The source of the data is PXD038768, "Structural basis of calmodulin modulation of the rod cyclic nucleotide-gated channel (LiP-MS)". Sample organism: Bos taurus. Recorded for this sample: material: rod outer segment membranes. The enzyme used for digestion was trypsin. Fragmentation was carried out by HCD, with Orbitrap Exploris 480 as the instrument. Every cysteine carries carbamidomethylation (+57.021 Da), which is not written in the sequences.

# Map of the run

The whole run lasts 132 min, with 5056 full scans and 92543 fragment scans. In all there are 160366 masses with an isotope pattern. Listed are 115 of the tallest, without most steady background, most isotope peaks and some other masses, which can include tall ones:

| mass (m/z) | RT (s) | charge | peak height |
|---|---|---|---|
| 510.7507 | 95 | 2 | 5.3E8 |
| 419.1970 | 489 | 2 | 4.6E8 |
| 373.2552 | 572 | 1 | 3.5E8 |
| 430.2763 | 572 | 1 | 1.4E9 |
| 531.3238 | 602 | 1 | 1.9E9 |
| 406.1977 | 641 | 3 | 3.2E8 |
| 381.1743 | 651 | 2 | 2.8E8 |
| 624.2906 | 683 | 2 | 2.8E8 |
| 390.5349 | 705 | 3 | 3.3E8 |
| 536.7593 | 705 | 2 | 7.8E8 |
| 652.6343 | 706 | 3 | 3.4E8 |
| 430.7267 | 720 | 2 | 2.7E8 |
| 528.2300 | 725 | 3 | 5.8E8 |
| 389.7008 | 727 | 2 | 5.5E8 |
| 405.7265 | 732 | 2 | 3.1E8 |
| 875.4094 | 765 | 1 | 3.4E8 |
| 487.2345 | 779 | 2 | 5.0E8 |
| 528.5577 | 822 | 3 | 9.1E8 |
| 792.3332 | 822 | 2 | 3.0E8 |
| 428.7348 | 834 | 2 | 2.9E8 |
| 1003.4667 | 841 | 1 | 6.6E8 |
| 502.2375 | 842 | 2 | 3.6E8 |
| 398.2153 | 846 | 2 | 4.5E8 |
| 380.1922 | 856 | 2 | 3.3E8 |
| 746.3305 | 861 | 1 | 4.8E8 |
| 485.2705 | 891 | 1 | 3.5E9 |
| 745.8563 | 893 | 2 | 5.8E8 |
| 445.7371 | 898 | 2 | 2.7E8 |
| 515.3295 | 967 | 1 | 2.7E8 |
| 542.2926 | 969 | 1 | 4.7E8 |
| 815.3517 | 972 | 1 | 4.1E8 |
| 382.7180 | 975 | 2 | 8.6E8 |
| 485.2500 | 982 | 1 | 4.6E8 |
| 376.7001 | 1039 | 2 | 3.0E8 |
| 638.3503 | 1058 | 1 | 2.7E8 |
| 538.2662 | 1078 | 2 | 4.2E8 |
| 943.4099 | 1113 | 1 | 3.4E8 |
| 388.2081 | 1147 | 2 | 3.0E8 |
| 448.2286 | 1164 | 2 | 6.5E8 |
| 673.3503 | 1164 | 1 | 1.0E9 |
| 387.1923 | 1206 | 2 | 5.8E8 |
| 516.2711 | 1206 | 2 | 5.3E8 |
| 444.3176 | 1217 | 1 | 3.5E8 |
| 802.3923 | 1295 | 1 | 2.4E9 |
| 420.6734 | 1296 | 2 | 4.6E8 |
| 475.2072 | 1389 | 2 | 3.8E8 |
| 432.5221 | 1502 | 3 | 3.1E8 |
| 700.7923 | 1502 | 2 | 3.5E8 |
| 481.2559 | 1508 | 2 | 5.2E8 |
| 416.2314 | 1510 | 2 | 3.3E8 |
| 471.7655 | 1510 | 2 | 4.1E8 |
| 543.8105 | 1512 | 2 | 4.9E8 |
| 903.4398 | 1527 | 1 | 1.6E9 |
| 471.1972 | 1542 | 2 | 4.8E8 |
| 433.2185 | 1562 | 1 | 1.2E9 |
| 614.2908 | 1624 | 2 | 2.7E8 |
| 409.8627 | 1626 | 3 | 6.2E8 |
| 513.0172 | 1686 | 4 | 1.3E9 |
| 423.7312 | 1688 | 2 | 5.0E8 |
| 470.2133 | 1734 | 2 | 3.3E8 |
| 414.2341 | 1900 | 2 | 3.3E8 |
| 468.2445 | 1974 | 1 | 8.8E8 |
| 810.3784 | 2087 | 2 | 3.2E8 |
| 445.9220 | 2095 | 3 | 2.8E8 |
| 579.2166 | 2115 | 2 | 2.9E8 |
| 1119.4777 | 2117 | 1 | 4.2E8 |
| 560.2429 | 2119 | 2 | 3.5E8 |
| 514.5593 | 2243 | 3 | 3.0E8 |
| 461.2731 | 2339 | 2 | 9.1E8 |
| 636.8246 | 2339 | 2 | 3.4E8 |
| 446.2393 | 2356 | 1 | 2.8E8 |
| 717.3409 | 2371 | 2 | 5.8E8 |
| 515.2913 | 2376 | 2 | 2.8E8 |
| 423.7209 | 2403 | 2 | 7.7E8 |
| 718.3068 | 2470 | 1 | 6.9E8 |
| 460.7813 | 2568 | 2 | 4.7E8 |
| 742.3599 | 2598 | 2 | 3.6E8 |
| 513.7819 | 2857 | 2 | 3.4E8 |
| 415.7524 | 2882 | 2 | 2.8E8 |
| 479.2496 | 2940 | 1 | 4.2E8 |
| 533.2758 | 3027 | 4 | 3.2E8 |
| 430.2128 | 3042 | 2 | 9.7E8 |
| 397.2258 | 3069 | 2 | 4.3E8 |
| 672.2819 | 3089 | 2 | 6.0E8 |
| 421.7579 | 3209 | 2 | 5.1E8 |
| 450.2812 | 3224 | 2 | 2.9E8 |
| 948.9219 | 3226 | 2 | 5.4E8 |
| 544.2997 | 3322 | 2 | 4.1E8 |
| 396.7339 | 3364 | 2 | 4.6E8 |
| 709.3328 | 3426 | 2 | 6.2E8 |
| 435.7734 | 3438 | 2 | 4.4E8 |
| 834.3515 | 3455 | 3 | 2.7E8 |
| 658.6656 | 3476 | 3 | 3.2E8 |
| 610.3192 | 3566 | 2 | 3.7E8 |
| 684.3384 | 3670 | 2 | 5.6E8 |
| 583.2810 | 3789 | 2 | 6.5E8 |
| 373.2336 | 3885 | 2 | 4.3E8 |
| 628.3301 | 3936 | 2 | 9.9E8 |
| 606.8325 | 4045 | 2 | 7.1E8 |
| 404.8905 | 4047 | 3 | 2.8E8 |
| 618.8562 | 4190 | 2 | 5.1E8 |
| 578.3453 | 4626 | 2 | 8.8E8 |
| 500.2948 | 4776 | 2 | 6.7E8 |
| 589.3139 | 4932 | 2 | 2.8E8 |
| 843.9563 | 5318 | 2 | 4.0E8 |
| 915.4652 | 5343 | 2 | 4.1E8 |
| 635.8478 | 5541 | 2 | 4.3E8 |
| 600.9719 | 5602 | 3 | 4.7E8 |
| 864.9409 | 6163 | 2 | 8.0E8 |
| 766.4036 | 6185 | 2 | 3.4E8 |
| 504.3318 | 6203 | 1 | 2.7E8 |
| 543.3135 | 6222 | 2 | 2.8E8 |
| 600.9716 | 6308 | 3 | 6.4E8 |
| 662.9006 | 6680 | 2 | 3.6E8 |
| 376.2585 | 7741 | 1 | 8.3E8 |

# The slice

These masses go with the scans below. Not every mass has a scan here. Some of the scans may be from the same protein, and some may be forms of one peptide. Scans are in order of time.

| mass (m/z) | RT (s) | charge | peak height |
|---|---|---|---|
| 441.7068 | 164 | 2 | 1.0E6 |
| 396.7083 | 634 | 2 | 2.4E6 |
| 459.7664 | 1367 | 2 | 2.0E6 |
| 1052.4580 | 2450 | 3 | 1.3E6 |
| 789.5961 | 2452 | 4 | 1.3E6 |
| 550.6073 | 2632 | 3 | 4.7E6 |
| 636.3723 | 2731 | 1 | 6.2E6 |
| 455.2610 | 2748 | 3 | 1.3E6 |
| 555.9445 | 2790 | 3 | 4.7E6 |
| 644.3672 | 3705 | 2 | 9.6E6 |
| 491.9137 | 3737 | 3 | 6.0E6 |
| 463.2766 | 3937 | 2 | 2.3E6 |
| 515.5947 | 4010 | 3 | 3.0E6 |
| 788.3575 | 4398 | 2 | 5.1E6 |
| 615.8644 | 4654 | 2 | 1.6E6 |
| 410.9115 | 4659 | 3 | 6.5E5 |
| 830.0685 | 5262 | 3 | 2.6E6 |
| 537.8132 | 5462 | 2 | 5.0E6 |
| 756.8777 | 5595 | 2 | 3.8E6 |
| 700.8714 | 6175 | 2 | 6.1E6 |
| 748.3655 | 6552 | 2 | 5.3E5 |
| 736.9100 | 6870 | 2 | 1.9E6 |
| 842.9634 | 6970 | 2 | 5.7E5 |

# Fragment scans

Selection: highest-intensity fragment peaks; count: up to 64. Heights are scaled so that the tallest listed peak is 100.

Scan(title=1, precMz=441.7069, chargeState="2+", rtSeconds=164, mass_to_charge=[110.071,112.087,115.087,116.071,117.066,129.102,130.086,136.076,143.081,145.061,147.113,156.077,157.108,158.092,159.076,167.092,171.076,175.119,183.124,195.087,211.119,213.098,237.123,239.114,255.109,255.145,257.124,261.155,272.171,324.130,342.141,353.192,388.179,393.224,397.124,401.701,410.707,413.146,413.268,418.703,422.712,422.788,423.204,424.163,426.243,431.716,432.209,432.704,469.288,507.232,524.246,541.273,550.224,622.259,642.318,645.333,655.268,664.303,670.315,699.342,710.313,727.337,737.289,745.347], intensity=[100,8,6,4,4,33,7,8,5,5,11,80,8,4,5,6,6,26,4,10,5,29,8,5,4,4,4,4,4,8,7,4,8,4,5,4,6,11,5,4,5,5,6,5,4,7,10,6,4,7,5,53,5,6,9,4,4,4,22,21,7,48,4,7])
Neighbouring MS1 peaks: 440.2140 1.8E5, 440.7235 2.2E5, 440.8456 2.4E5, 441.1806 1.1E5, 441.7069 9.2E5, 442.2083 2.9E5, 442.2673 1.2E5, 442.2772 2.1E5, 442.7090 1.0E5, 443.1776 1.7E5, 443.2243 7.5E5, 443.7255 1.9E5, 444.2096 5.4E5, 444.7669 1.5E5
Peptide matches:
* RAPTDEGH [very high]
Labelled peaks:
  110.07 imm H
  156.08 y1+
  541.27 b5+
  727.34 b7+
  213.10 y2+
  670.32 b6+
  699.34 a7+
  195.09 y2-H2O+
  642.32 a6+
  112.09 imm R-NH3
  324.13 y3-H2O+
  710.31 b7-NH3+
  342.14 y3+
  432.70 precursor-H2O++
  524.25 b5-NH3+
  211.12 b2-NH3+
  426.24 b4+
  655.27 y6+

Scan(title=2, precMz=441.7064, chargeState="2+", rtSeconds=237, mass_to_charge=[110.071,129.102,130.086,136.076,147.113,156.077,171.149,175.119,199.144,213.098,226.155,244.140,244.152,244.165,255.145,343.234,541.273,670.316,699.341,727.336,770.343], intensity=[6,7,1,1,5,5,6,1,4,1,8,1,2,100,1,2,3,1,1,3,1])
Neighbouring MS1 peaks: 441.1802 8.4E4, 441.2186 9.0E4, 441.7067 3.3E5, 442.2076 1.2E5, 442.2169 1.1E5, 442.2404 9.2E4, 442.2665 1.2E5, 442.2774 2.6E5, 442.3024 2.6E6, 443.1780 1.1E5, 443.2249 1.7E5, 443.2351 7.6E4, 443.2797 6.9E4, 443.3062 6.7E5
Same precursor as scan 1. The peaks in common include scan 1's b5+, b6+, b7+, y1+ and y2+.
Peptide matches:
* RAPTDEGH [high]
Labelled peaks:
  110.07 imm H
  156.08 y1+
  541.27 b5+
  727.34 b7+
  213.10 y2+
  670.32 b6+
  699.34 a7+

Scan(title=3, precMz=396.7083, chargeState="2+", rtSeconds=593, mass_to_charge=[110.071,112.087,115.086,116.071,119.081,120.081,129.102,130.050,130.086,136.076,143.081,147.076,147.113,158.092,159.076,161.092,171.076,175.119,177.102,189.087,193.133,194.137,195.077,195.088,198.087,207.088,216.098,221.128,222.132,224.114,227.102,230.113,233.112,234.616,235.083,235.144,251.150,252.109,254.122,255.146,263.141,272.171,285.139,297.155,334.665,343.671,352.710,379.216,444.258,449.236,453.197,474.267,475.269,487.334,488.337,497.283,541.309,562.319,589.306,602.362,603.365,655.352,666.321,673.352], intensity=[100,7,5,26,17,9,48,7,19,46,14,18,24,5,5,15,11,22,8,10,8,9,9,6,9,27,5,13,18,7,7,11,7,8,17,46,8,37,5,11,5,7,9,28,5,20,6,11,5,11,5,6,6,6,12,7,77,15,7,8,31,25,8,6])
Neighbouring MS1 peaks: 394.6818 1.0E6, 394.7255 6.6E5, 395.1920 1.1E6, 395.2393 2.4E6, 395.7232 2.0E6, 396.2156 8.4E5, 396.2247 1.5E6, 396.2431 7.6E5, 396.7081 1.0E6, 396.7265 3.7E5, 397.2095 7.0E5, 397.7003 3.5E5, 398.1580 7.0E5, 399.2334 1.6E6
Peptide matches:
* HNPATPR [very high]
Labelled peaks:
  110.07 imm H
  541.31 y5+
  252.11 b2+
  655.35 y6+
  175.12 y1+
  235.08 b2-NH3+
  255.15 y2-NH3+
  224.11 a2+
  112.09 imm R-NH3
  272.17 y2+
  158.09 y1-NH3+
  444.26 y4+

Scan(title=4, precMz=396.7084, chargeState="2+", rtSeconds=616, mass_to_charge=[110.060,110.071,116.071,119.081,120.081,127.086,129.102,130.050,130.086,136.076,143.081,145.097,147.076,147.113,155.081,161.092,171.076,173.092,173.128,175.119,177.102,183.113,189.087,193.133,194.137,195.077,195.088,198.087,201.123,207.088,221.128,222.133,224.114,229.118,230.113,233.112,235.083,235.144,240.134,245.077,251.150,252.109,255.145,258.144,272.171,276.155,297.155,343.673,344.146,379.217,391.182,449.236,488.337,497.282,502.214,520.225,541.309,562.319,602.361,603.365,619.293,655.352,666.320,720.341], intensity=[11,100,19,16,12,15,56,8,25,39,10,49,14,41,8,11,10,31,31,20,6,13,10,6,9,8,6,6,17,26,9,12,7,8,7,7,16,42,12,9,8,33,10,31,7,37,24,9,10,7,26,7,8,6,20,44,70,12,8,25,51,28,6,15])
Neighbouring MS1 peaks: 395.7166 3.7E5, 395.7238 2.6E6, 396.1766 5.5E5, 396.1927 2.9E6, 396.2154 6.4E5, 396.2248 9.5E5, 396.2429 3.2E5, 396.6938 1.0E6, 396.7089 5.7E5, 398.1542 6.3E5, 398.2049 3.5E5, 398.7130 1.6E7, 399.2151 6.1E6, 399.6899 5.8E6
The same precursor as scan 3 and at about the same time. Recurring here: scan 3's b2+, y1+, y2+, y5+ and y6+.
Peptide matches:
* HNPATPR [high]
Labelled peaks:
  110.07 imm H
  541.31 y5+
  252.11 b2+
  655.35 y6+
  175.12 y1+
  235.08 b2-NH3+
  255.15 y2-NH3+
  224.11 a2+
  272.17 y2+

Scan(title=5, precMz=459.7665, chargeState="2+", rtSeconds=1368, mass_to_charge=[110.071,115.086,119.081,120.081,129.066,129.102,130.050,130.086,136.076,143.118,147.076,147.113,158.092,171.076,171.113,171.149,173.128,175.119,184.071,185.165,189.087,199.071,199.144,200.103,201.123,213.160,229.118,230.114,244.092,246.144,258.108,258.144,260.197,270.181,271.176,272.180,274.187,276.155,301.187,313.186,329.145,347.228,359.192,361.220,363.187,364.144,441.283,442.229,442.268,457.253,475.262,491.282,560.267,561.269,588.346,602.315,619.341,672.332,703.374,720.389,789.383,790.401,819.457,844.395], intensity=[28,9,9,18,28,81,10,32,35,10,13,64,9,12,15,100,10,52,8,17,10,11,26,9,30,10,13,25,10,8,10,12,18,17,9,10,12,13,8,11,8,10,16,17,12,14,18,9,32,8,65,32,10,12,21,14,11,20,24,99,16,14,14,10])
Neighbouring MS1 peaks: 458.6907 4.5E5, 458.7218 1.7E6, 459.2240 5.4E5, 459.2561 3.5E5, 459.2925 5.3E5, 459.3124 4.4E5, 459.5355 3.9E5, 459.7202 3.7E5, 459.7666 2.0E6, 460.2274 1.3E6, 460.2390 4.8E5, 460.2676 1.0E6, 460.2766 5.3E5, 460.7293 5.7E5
Peptide matches:
* VVTQGSSLK [very high]
Labelled peaks:
  171.15 a2+
  720.39 y7+
  129.10 y1-H2O+
  147.11 y1+
  130.09 y1-NH3+
  491.28 y5+
  199.14 b2+
  260.20 y2+
  819.46 y8+
  602.32 y6-NH3+
  619.34 y6+
  347.23 y3+
  246.14 y5++

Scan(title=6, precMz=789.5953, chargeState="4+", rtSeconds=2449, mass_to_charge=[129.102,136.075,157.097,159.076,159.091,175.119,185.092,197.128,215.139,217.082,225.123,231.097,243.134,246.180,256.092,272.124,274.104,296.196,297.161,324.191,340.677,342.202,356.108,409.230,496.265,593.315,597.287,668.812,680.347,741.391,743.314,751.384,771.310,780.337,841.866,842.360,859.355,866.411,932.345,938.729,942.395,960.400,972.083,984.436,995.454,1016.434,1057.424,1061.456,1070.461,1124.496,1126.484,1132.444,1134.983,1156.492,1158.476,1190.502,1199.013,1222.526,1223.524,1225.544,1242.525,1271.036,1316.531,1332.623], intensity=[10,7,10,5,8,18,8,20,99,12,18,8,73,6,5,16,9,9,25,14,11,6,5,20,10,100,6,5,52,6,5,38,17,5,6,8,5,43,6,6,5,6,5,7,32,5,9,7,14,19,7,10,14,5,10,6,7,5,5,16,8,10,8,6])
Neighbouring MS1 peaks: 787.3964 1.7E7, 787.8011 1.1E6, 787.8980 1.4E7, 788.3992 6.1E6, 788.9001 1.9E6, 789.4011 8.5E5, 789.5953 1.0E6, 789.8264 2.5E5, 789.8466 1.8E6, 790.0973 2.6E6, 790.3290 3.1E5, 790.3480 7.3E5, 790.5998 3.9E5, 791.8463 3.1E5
Peptide matches:
* ELVGDTGSQEGDREPSGSETEEDASPSPHR [very high]
Labelled peaks:
  593.32 y5+
  215.14 a2+
  243.13 b2+
  680.35 y6+
  866.41 y8+
  751.38 y7+
  995.45 y9+
  297.16 y5++
  409.23 y3+
  1124.50 y10+
  175.12 y1+
  225.12 b2-H2O+
  1225.54 y11+
  272.12 int. VGD
  1070.46 y20++
  1134.98 y21++
  324.19 b3-H2O+
  217.08 int. DT
  340.68 y6++
  129.10 int. VG-CO
  496.27 y4+
  1271.04 y24++
  157.10 int. VG
  274.10 int. GDT
  1242.53 y23++
  185.09 int. PS
  842.36 y16++ 13C
  231.10 int. ET
  984.44 y18++
  1199.01 y22++
  1061.46 y20-H2O++
  1190.50 y22-NH3++
  841.87 y16++
  342.20 b3+
  597.29 b6-H2O+
  938.73 y27+++
  256.09 int. GDT-H2O
  159.08 int. TG

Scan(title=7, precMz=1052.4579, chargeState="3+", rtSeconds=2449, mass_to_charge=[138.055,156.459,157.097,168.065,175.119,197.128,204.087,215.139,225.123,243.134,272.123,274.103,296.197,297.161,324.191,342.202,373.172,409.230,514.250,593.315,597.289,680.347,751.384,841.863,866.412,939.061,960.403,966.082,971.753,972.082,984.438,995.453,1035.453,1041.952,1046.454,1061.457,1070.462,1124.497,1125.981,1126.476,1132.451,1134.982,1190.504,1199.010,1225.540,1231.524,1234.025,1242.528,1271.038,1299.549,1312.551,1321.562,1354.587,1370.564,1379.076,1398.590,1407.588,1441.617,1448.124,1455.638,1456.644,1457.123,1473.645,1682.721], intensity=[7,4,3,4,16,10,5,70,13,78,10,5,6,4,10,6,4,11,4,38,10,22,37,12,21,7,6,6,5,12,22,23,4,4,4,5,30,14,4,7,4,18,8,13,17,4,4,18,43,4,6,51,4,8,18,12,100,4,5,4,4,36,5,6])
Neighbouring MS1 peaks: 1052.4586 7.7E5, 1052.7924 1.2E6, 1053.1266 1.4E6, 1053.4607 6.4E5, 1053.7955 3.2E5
The same neutral mass as scan 6, at another charge and at about the same time. The peaks in common include that scan's y11+, y16++, y18++, y20++, y21++, y22++, y23++ and y24++.
Peptide matches:
* ELVGDTGSQEGDREPSGSETEEDASPSPHR [very high]
Labelled peaks:
  1407.59 y27++
  243.13 b2+
  215.14 a2+
  1321.56 y25++
  1271.04 y24++
  593.32 y5+
  751.38 y7+
  1457.12 y28++
  1070.46 y20++
  995.45 y9+
  680.35 y6+
  984.44 y18++
  866.41 y8+
  1134.98 y21++
  1379.08 y26++
  1242.53 y23++
  1225.54 y11+
  175.12 y1+
  1124.50 y10+
  1199.01 y22++
  225.12 b2-H2O+
  972.08 y28+++ 13C
  1398.59 y27-H2O++
  841.86 y16++
  409.23 y3+
  597.29 b6-H2O+
  324.19 b3-H2O+
  272.12 int. VGD
  1190.50 y22-NH3++
  1370.56 y26-NH3++
  1126.48 y21-NH3++
  1682.72 y16+
  342.20 b3+
  1312.55 y25-H2O++
  971.75 y28+++
  1061.46 y20-H2O++
  274.10 int. GDT
  1473.65 b14+
  1448.12 y28-H2O++
  1234.03 y23-NH3++
  1456.64 b14-H2O+ 13C
  1125.98 y21-H2O++
  1455.64 b14-H2O+
  1046.45 precursor-H2O+++
  373.17 int. VGDT
  1441.62 y13+
  1041.95 y19++
  297.16 y5++
  1354.59 y12+
  514.25 b5+
  157.10 int. VG

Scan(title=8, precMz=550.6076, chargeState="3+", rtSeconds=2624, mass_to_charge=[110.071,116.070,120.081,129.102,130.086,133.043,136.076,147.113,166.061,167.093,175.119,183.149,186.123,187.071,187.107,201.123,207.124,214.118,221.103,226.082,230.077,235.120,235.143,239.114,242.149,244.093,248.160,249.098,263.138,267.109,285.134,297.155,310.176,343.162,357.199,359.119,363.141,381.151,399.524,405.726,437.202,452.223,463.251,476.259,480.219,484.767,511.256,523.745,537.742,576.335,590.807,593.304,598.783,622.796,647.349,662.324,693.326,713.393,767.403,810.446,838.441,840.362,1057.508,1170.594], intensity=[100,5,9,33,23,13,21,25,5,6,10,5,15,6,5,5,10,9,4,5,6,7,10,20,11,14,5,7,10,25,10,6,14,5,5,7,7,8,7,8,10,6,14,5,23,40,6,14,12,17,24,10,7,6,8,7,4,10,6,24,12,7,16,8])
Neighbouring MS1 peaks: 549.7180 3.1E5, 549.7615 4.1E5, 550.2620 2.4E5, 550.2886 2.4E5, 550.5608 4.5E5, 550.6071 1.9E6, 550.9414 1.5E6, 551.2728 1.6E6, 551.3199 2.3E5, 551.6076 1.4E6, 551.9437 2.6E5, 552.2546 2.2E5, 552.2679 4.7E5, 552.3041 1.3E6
Peptide matches:
* HENVISCPHLGASTK [very high]
Labelled peaks:
  110.07 imm H
  129.10 y1-H2O+
  267.11 b2+
  147.11 y1+
  810.45 y8+
  480.22 b4+
  130.09 y1-NH3+
  239.11 a2+
  576.34 y6+
  1057.51 y10+
  186.12 int. NV-CO
  463.25 y5+
  244.09 int. EN
  133.04 imm C(cam)
  537.74 b9++
  242.15 int. LGA
  207.12 int. PH-CO
  713.39 y7+
  593.30 b5+
  214.12 int. NV
  1170.59 y11+
  405.73 y8++
  381.15 b3+
  235.12 int. PH
  363.14 b3-H2O+
  662.32 b6-H2O+
  249.10 b2-H2O+
  840.36 b7+
  452.22 a4+
  622.80 b11++
  297.16 b5++
  357.20 y7++
  476.26 int. PHLGA
  343.16 int. ENV
  248.16 y2+
  226.08 int. EN-H2O
  116.07 y2-NH3++
  201.12 int. IS

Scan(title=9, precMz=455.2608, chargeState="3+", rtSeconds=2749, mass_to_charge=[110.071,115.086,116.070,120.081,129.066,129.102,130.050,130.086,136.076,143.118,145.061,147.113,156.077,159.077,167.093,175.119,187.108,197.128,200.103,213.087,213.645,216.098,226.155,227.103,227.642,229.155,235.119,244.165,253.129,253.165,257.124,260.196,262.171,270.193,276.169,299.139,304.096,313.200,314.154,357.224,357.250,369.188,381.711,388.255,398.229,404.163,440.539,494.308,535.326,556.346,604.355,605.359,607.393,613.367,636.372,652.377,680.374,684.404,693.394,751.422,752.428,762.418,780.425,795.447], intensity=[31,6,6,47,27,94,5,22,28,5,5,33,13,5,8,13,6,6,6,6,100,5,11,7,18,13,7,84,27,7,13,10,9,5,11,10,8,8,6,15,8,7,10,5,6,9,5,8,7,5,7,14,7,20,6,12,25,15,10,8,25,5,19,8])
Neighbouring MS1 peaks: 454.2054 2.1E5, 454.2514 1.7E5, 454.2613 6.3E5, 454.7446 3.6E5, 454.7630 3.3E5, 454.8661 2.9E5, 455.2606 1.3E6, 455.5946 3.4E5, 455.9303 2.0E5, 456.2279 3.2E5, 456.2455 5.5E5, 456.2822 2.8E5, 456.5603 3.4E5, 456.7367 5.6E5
Peptide matches:
* IRSPPEAGAQLPK [very high]
Labelled peaks:
  129.10 y1-H2O+
  244.17 y2+
  147.11 y1+
  680.37 b6+
  130.09 y1-NH3+
  613.37 y6+
  227.64 b4++
  357.22 b3+
  684.40 y7+
  257.12 int. GAQ
  652.38 a6+
  276.17 b5++
  226.16 y2-H2O+
  357.25 y3+
  253.17 b2-NH3+
  200.10 int. AGA
  556.35 y5+
  270.19 b2+

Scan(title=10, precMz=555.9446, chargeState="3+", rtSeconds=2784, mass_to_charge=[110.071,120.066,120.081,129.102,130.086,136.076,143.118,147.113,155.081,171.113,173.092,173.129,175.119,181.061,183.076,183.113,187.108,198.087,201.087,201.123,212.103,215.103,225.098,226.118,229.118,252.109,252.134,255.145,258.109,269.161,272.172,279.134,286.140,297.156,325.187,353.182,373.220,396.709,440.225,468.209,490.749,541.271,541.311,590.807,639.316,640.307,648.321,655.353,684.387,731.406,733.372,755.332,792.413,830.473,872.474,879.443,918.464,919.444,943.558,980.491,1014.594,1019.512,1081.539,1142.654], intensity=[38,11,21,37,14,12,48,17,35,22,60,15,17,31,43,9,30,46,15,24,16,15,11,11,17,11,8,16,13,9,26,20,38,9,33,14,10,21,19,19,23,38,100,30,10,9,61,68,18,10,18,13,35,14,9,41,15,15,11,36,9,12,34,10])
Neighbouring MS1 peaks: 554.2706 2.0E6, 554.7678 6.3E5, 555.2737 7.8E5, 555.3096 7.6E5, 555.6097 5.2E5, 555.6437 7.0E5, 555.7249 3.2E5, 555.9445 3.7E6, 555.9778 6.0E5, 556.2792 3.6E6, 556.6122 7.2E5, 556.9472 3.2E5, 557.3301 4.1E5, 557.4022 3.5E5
Relative to scan 4, the neutral mass is about 873.41 Da heavier. Shared peaks include that scan's y1+, y2+, y5+ and y6+.
Peptide matches:
* EAGLDVTTSHNPATPR [very high]
Labelled peaks:
  541.31 y5+
  655.35 y6+
  648.32 y12++
  173.09 a2+
  143.12 int. GL-CO
  183.08 b2-H2O+
  879.44 y8+
  286.14 int. GLD
  110.07 imm H
  541.27 y10++
  980.49 y9+
  792.41 y7+
  1081.54 y10+
  187.11 int. DV-CO
  590.81 y11++
  272.17 y2+
  201.12 int. VT
  490.75 y9++
  171.11 int. GL
  396.71 y7++
  468.21 b5-H2O+
  440.23 y8++
  733.37 y14++
  175.12 y1+
  229.12 int. LD
  255.15 y2-NH3+
  212.10 int. NP
  215.10 int. DV
  173.13 int. VT-CO
  201.09 b2+
  353.18 b4-H2O+
  258.11 b3+
  252.11 int. HN
  225.10 int. SH
  639.32 y12-H2O++
  373.22 y3+
  183.11 int. VT-H2O

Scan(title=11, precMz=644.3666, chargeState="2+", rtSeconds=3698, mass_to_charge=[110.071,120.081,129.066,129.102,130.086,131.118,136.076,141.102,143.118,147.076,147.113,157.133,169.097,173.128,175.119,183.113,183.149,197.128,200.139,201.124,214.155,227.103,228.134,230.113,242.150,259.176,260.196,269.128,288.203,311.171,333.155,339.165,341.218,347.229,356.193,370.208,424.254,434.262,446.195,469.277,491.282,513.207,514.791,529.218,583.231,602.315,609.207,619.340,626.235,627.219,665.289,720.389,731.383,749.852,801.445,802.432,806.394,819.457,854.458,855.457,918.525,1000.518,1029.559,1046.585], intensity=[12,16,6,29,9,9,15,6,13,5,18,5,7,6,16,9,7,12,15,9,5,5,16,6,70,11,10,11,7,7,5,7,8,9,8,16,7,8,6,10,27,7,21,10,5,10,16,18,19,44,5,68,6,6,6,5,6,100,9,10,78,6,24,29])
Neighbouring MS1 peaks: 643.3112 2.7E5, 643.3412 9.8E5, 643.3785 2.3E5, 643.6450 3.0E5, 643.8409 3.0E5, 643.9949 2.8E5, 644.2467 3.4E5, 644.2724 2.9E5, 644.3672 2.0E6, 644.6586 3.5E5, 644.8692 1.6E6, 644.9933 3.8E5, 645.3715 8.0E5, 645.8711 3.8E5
Compared with scan 5, this peptide measures about 369.20 Da heavier. Shared peaks include scan 5's y1+, y2+, y3+, y5+, y6+, y7+ and y8+.
Peptide matches:
* GAIQVVTQGSSLK [very high]
Labelled peaks:
  819.46 y8+
  918.53 y9+
  242.15 b3+
  720.39 y7+
  129.10 y1-H2O+
  1046.59 y10+
  491.28 y5+
  1029.56 y10-NH3+
  514.79 y10-H2O++
  147.11 y1+
  619.34 y6+
  228.13 int. QV
  370.21 b4+
  200.14 int. QV-CO
  469.28 b5+
  260.20 y2+
  602.32 y6-NH3+
  183.11 int. VT-H2O
  201.12 int. VT
  347.23 y3+
  130.09 y1-NH3+
  341.22 int. IQV
  434.26 y4+
  230.11 int. TQ
  173.13 int. VT-CO
  801.45 y8-H2O+
  129.07 b2+
  214.16 a3+
  802.43 y8-NH3+

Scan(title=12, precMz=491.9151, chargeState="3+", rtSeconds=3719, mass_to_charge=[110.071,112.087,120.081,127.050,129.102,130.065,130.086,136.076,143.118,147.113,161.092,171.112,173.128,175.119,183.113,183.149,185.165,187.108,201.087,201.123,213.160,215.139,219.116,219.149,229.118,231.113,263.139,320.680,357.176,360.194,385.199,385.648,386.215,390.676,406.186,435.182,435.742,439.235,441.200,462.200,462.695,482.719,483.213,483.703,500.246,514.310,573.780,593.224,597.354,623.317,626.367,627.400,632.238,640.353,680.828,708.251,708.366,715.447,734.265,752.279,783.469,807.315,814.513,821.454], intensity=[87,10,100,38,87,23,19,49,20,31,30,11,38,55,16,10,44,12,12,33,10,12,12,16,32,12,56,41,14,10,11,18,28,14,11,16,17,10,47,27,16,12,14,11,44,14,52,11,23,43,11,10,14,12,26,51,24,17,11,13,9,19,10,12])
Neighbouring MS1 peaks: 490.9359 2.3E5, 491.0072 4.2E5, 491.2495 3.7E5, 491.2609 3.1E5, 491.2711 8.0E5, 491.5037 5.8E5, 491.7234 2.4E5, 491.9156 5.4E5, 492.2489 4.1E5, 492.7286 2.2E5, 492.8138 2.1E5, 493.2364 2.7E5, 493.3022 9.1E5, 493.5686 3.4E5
Peptide matches:
* LDVFTEEPPRDR [very high]
Labelled peaks:
  120.08 imm F
  175.12 y1+
  573.78 y9++
  500.25 y8++
  623.32 y10++
  320.68 y5++
  201.12 a2+
  229.12 b2+
  680.83 y11++
  640.35 y5+
  385.20 y6++
  112.09 imm R-NH3

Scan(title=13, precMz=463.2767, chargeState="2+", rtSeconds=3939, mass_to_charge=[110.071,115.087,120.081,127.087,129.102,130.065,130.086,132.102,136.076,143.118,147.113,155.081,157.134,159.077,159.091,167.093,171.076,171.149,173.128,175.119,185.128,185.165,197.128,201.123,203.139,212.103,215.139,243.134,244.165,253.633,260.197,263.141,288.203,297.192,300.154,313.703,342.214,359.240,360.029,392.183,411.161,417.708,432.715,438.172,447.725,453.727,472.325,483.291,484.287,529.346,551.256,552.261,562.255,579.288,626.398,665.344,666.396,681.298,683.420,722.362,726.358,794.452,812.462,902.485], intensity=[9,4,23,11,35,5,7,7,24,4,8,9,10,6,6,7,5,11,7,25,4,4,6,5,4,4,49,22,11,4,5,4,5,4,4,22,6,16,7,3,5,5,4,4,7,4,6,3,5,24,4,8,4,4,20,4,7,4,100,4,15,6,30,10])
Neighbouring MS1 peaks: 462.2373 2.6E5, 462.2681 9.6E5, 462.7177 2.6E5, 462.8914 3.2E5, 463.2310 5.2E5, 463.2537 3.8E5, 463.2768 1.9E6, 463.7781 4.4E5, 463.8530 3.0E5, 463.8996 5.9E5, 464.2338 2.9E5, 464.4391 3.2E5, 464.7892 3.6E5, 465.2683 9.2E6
Peptide matches:
* LEGPGLALR [very high]
Labelled peaks:
  683.42 y7+
  215.14 a2+
  812.46 y8+
  175.12 y1+
  529.35 y5+
  313.70 y6++
  243.13 b2+
  626.40 y6+
  359.24 y3+
  127.09 int. GP-CO
  157.13 int. LA-CO
  155.08 int. GP
  666.40 y7-NH3+
  794.45 y8-H2O+
  472.33 y4+
  342.21 y7++
  288.20 y2+
  212.10 int. GPG
  185.13 int. LA
  300.15 b3+

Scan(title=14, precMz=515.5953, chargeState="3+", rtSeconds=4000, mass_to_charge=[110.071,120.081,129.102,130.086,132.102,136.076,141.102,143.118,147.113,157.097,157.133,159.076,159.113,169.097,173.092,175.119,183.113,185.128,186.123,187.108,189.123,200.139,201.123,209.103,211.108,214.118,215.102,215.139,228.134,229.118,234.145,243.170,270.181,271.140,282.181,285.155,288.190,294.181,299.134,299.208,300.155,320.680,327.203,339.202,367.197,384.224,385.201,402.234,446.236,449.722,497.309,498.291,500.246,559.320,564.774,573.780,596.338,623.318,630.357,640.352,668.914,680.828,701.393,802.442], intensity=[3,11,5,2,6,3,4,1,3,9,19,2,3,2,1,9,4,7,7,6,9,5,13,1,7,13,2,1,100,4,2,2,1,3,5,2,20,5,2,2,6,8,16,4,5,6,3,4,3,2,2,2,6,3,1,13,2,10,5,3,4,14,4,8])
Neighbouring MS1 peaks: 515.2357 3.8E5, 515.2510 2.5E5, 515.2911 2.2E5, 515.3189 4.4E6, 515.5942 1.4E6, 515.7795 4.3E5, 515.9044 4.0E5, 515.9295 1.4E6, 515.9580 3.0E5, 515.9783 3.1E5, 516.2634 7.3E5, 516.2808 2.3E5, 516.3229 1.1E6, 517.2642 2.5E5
Relative to scan 12, the neutral mass is about 71.04 Da heavier. The peaks in common include scan 12's y1+, y5+, y5++, y6++, y8++, y9++, y10++ and y11++. Moved by the same mass: scan 12's b2+ to 300.16 (b3+ here).
Peptide matches:
* ALDVFTEEPPRDR [very high]
Labelled peaks:
  157.13 a2+
  680.83 y11++
  573.78 y9++
  120.08 imm F
  623.32 y10++
  175.12 y1+
  320.68 y5++
  185.13 b2+
  300.16 b3+
  500.25 y8++
  640.35 y5+
  385.20 y6++
  449.72 y7++
  564.77 y9-H2O++

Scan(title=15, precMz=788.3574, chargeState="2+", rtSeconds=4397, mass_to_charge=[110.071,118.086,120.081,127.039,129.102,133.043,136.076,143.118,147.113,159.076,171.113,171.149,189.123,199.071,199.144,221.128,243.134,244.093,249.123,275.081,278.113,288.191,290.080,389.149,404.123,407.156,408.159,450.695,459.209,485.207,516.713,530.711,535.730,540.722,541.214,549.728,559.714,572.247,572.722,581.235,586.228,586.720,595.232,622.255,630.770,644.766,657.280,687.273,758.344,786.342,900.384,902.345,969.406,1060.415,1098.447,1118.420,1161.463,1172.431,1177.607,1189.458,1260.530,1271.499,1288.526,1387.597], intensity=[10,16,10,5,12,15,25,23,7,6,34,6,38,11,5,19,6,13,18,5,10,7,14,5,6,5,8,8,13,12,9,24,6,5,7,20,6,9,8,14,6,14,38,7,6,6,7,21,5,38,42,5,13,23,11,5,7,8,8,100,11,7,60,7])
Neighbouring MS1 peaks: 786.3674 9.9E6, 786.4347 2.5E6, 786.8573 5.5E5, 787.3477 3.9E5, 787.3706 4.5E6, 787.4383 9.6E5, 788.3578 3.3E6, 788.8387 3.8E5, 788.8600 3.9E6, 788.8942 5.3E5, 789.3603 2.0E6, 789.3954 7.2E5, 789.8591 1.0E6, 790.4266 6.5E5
Peptide matches:
* ASEFHDVNCEVVAV [very high]
Labelled peaks:
  1189.46 b10+
  1288.53 b11+
  900.38 b8+
  189.12 y2+
  595.23 b10++
  786.34 b7+
  171.11 y2-H2O+
  530.71 b9++
  1060.42 b9+
  687.27 b6+
  118.09 y1+
  133.04 imm C(cam)
  586.72 b10-NH3++
  290.08 int. CE
  1260.53 a11+
  110.07 imm H
  120.08 imm F
  572.25 b5+
  450.70 b8++
  1172.43 b10-NH3+
  1161.46 a10+
  288.19 y3+
  1271.50 b11-NH3+
  1387.60 b12+
  171.15 int. VV-CO
  404.12 int. NCE
  586.23 b10-H2O++
  159.08 b2+
  644.77 b11++
  389.15 int. CEV
  758.34 a7+
  199.14 int. VV
  275.08 int. NC

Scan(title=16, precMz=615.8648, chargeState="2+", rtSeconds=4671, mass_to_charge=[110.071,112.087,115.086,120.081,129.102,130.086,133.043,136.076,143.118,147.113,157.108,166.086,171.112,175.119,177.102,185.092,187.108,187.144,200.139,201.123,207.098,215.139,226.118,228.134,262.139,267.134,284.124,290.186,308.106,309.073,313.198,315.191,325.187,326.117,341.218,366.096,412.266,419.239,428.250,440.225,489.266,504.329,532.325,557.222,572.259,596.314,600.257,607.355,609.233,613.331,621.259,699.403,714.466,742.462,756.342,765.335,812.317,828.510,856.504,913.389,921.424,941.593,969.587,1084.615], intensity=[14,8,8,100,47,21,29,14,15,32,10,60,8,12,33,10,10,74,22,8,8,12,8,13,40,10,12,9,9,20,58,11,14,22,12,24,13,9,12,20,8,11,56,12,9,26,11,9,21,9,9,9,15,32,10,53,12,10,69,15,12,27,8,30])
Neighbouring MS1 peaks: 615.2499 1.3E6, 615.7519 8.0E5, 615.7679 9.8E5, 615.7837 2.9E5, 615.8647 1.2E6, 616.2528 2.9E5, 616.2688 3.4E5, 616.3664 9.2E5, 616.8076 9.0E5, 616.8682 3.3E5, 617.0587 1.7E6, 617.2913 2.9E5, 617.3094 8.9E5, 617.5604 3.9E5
Peptide matches:
* RYVLPLNIDK [very high]
Labelled peaks:
  856.50 b7+
  532.33 b4+
  129.10 y1-H2O+
  262.14 y2+
  147.11 y1+
  742.46 b6+
  1084.62 b9+
  941.59 a8+
  130.09 y1-NH3+
  714.47 a6+
  136.08 imm Y
  325.19 int. PLN
  341.22 int. LNI
  504.33 a4+
  315.19 b5++
  828.51 a7+
  607.36 precursor-NH3++
  699.40 y6+
  419.24 b3+
  112.09 imm R-NH3
  969.59 b8+
  489.27 y4+

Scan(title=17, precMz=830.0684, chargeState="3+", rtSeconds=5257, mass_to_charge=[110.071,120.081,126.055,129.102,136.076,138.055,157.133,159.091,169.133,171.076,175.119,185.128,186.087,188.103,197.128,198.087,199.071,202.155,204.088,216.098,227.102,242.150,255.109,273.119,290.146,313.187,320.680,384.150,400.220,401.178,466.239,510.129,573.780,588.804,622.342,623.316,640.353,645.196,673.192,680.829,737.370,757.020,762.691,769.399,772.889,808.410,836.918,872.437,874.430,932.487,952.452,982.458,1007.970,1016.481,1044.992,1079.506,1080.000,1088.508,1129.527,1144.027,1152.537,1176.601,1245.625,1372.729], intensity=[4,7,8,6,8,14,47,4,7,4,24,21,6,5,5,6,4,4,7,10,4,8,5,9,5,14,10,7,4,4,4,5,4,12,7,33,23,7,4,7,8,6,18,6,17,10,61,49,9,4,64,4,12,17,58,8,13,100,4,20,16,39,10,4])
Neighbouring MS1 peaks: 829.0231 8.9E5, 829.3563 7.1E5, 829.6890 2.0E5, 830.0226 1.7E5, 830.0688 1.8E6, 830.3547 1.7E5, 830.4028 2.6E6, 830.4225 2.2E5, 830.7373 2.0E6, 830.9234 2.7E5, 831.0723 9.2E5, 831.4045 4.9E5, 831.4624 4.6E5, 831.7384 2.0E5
Compared with scan 14, the neutral mass is about 943.42 Da heavier. The peaks in common include that scan's b2+, y1+, y5+, y5++, y9++, y10++ and y11++.
Peptide matches:
* ALQSGQCAGAALDVFTEEPPRDR [very high]
Labelled peaks:
  1088.51 y20++
  952.45 y17++
  836.92 y15++
  1044.99 y19++
  872.44 y16++
  157.13 a2+
  623.32 y10++
  175.12 y1+
  640.35 y5+
  185.13 b2+
  1144.03 y21-NH3++
  1016.48 y18++
  772.89 y13++
  1152.54 y21++
  313.19 b3+
  1080.00 y20-NH3++
  1007.97 y18-NH3++
  1245.63 y10+
  216.10 int. QS
  808.41 y14++
  320.68 y5++
  273.12 y2-NH3+
  1079.51 y20-H2O++
  242.15 int. LQ
  737.37 y12++
  680.83 y11++
  622.34 y5-H2O+
  120.08 imm F
  186.09 int. GQ
  198.09 int. QS-H2O
  769.40 y6+
  290.15 y2+
  188.10 int. QS-CO
  400.22 b4+
  1129.53 y9-NH3+
  573.78 y9++
  466.24 int. PPRD
  227.10 int. EP
  401.18 int. QSGQ
  982.46 y8-NH3+

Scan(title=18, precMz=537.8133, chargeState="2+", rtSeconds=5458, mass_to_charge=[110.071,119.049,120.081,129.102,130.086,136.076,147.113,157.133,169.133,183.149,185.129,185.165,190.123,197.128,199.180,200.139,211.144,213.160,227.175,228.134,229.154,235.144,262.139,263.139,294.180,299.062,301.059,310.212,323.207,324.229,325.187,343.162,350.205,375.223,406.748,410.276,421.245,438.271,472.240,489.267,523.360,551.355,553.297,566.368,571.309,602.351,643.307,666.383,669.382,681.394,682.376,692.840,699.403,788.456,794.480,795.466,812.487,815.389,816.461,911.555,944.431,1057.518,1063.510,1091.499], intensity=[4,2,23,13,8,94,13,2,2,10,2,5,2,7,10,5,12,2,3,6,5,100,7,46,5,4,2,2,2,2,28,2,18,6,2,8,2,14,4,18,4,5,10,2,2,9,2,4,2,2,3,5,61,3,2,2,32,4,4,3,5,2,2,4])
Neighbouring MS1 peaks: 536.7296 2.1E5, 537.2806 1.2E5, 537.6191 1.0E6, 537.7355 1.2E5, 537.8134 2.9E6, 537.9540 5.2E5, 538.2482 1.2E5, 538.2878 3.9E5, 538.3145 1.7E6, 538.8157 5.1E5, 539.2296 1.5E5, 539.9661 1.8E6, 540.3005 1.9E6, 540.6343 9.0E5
Against scan 16, the neutral mass is about 156.10 Da lighter. Shared peaks include that scan's y1+, y2+, y4+ and y6+. Moved by the same mass: scan 16's b3+ to 263.14 (b2+ here).
Peptide matches:
* YVLPLNIDK [very high]
Labelled peaks:
  235.14 a2+
  136.08 imm Y
  699.40 y6+
  263.14 b2+
  812.49 y7+
  325.19 int. PLN
  350.21 y6++
  489.27 y4+
  438.27 int. LPLN
  147.11 y1+
  129.10 y1-H2O+
  211.14 int. LP
  553.30 int. PLNID
  183.15 int. LP-CO
  602.35 y5+
  130.09 y1-NH3+
  262.14 y2+
  228.13 int. LN
  375.22 y3+
  185.17 int. VL-CO
  200.14 int. LN-CO
  472.24 y4-NH3+
  911.56 y8+
  682.38 y6-NH3+
  310.21 int. VLP
  794.48 y7-H2O+
  681.39 y6-H2O+
  213.16 int. VL
  343.16 int. NID
  324.23 int. LPL
  406.75 y7++

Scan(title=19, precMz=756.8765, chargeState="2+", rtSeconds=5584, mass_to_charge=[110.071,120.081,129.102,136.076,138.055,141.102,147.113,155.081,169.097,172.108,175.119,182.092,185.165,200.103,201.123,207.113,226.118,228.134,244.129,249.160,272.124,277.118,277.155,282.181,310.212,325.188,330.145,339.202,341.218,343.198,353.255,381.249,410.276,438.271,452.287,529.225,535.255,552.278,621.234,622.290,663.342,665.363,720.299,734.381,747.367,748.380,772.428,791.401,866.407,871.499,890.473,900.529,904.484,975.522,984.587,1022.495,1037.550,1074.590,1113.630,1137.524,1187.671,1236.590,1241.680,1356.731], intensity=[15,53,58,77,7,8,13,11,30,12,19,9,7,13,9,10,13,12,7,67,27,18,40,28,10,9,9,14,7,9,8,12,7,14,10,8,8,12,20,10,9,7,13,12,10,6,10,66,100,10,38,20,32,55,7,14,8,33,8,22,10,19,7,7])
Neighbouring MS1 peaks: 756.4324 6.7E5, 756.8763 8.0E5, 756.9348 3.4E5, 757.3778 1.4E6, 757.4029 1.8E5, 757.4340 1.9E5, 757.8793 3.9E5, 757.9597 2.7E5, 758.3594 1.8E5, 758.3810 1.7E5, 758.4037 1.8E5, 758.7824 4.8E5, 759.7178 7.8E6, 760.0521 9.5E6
Peptide matches:
* QAFEFPQINYQK [very high]
Labelled peaks:
  136.08 imm Y
  129.10 y1-H2O+
  120.08 imm F
  890.47 y7+
  339.20 int. PQI
  147.11 y1+
  200.10 b2+
  172.11 a2+
  552.28 y4+
  182.09 b2-H2O+
  330.15 b3-NH3+
  535.26 y4-NH3+
  1037.55 y8+
  665.36 y5+
Probably mixed in: GVPALVALGASSQSVR [z=2] - y1+ 175.12, b4+ 325.19, b5+ 438.27, y6+ 663.34, y7+ 734.38, y8+ 791.40, y9+ 904.48, y10+ 975.52, y11+ 1074.59, y12+ 1187.67

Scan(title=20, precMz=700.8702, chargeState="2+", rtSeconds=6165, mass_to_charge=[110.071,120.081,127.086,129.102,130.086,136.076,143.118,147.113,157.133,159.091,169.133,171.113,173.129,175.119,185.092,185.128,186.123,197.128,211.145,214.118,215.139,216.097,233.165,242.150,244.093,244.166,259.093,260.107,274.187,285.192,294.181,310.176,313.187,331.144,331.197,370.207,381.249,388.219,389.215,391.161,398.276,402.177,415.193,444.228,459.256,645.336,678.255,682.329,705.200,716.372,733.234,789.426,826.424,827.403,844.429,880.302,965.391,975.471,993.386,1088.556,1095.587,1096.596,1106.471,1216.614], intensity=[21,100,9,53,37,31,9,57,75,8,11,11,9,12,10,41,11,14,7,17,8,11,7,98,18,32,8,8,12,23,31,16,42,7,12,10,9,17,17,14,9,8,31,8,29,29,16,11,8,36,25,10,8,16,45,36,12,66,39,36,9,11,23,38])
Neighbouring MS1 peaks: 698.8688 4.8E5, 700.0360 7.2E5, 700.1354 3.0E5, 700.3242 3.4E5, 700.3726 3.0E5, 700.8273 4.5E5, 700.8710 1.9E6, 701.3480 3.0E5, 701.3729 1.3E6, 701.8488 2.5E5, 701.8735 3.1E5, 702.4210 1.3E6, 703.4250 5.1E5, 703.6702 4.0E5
Peptide matches:
* ALGALMQAWAGSPK [very high]
Labelled peaks:
  242.15 b3+
  157.13 a2+
  975.47 y9+
  147.11 y1+
  129.10 y1-H2O+
  844.43 y8+
  313.19 b4+
  185.13 b2+
  1216.61 y12+
  130.09 y1-NH3+
  1088.56 y10+
  716.37 y7+
  244.17 y2+
  645.34 y6+
  459.26 y5+
  285.19 a4+
  388.22 y4+
  827.40 y8-NH3+
  331.20 y3+
  216.10 int. AGS
  171.11 int. LG
  185.09 int. SP
  370.21 y4-H2O+
  143.12 int. LG-CO
  260.11 int. MQ
  159.09 imm W
  402.18 int. WAGS
  826.42 y8-H2O+
  444.23 int. ALMQ
  331.14 int. MQA

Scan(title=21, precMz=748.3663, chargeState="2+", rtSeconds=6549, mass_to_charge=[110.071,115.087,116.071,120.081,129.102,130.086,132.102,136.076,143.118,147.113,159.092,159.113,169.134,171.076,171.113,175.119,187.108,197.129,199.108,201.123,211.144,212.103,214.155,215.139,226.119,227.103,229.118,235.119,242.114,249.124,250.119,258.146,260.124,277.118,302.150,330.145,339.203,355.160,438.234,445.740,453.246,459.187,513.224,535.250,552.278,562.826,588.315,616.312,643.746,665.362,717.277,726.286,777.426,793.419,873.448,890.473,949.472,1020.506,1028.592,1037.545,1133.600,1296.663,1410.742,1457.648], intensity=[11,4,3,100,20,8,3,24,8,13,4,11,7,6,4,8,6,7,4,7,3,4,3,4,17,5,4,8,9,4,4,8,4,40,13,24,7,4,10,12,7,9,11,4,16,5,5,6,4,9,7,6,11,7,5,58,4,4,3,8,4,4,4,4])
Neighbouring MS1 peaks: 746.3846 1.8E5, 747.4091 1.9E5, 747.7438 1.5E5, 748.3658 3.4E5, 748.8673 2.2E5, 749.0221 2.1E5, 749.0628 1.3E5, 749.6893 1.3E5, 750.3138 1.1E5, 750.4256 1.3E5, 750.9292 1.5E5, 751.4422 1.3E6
Against scan 19, the neutral mass is about 17.02 Da lighter. Shared peaks include scan 19's y1+, y4+, y5+, y7+ and y8+.
Peptide matches:
* (-17.03)-QAFEFPQINYQK [very high]
Labelled peaks:
  120.08 imm F
  890.47 y7+
  277.12 int. FE
  136.08 imm Y
  330.15 b3+
  129.10 y1-H2O+
  226.12 int. PQ
  552.28 y4+
  302.15 a3+
  147.11 y1+
  445.74 y7++
  438.23 y3+
  665.36 y5+
  459.19 b4+
  130.09 y1-NH3+
  258.15 y2-NH3+
  1037.55 y8+
  453.25 int. PQIN
  793.42 y6+
  339.20 int. PQI
  616.31 int. PQINY
  873.45 y7-NH3+
  535.25 y4-NH3+
  249.12 int. FE-CO
  1020.51 y8-NH3+

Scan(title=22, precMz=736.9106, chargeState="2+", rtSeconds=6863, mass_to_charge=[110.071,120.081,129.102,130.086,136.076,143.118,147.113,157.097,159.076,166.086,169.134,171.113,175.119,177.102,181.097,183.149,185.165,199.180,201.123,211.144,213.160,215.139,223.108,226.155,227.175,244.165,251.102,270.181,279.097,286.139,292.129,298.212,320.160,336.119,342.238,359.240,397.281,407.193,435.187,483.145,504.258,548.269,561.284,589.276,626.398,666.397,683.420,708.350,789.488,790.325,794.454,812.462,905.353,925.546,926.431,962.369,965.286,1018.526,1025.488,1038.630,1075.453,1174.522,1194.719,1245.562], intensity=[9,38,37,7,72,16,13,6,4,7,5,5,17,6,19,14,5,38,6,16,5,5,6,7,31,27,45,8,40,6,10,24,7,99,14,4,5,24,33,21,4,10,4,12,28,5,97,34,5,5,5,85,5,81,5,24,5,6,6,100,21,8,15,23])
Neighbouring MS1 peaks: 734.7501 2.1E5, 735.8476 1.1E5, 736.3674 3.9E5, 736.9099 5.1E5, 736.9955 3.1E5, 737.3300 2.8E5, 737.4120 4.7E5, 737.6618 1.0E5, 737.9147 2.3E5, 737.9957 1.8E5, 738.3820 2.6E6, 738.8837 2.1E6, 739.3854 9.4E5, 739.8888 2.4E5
Relative to scan 13, the neutral mass is about 547.27 Da heavier. The peaks in common include scan 13's y1+, y3+, y6+, y7+ and y8+.
Peptide matches:
* DYGVLLEGPGLALR [very high]
Labelled peaks:
  1038.63 y10+
  336.12 b3+
  683.42 y7+
  812.46 y8+
  925.55 y9+
  136.08 imm Y
  251.10 a2+
  279.10 b2+
  199.18 int. LL-CO
  129.10 int. GV-CO
  435.19 b4+
  227.18 int. LL
  626.40 y6+
  407.19 a4+
  298.21 int. LAL
  175.12 y1+
  143.12 int. GL-CO
  1194.72 y12+
  548.27 b5+
  270.18 int. GVL
  320.16 int. YGV
  157.10 int. GV
  185.17 int. VL-CO
  666.40 y7-NH3+
  794.45 y8-H2O+
  213.16 int. VL
  171.11 int. GL
  359.24 y3+

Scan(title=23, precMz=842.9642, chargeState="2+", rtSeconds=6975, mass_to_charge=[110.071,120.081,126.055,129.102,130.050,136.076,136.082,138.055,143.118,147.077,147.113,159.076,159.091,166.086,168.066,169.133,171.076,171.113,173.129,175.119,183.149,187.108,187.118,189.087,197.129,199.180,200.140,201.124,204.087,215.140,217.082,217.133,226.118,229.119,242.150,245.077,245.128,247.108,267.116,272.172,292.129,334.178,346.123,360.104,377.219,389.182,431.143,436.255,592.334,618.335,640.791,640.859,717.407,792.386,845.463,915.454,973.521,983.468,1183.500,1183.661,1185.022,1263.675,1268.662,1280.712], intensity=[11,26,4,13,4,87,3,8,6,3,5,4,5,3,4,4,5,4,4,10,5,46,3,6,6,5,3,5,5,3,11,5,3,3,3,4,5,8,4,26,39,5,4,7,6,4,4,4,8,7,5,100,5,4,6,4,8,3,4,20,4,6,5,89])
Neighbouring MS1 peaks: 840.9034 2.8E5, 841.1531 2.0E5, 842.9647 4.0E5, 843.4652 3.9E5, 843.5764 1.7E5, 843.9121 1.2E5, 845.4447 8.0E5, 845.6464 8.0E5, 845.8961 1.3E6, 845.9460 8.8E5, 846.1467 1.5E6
Peptide matches:
* GAYLPPLQQVFQAPR [very high]
Labelled peaks:
  640.86 y11++
  1280.71 y11+
  136.08 imm Y
  292.13 b3+
  272.17 y2+
  120.08 imm F
  1183.66 y10+
  175.12 y1+
  973.52 y8+
  592.33 y10++
  618.34 y5+
  845.46 y7+
  1263.68 y11-NH3+
  717.41 y6+
  436.26 int. PPLQ
  242.15 int. LQ

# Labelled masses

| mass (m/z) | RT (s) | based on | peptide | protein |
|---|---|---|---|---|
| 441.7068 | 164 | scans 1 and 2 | RAPTDEGH | Small integral membrane protein 13 (A0AAA9S7W9) |
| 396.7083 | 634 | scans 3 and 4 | HNPATPR | PHGDH |
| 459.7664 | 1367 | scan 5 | VVTQGSSLK | PHGDH |
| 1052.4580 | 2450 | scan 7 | ELVGDTGSQEGDREPSGSETEEDASPSPHR | Small integral membrane protein 13 (A0AAA9S7W9) |
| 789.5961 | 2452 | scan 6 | ELVGDTGSQEGDREPSGSETEEDASPSPHR | Small integral membrane protein 13 (A0AAA9S7W9) |
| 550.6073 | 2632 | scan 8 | HENVISCPHLGASTK | PHGDH |
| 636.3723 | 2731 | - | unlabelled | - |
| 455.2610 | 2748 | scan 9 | IRSPPEAGAQLPK | GPR107 |
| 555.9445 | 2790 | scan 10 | EAGLDVTTSHNPATPR | PHGDH |
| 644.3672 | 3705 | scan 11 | GAIQVVTQGSSLK | PHGDH |
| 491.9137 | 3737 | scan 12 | LDVFTEEPPRDR | PHGDH |
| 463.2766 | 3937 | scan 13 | LEGPGLALR | PRDX3 |
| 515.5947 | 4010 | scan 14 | ALDVFTEEPPRDR | PHGDH |
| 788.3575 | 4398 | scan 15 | ASEFHDVNCEVVAV | PRDX3 |
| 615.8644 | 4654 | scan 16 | RYVLPLNIDK | RPE65 |
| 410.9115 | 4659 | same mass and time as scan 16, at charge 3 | RYVLPLNIDK | RPE65 |
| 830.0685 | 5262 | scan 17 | ALQSGQCAGAALDVFTEEPPRDR | PHGDH |
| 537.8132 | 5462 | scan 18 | YVLPLNIDK | RPE65 |
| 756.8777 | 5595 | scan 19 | QAFEFPQINYQK | RPE65 |
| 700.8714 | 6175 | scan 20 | ALGALMQAWAGSPK | PHGDH |
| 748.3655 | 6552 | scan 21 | (-17.03)-QAFEFPQINYQK | RPE65 |
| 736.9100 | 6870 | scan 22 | DYGVLLEGPGLALR | PRDX3 |
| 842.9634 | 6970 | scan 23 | GAYLPPLQQVFQAPR | AGO1 |

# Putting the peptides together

- Scans 1, 2, 6 and 7: 2 peptides of Small integral membrane protein 13 (LOC112445190, A0AAA9S7W9). These scans cover residues 43-72 and 80-87 of its 87 residues.
- Scans 3, 4, 5, 8, 10, 11, 12, 14, 17 and 20: 9 peptides of D-3-phosphoglycerate dehydrogenase (PHGDH, Q5EAD2). These scans cover residues 248-270, 275-289, 338-364 and 399-414 of its 533 residues.
- Scans 13, 15 and 22: 3 peptides of Thioredoxin-dependent peroxide reductase, mitochondrial (PRDX3, P35705). These scans cover residues 120-133 and 172-185 of its 257 residues.
- Scans 16, 18, 19 and 21: 3 peptides of Retinoid isomerohydrolase (RPE65, Q28175). These scans cover residues 367-376 and 414-425 of its 533 residues.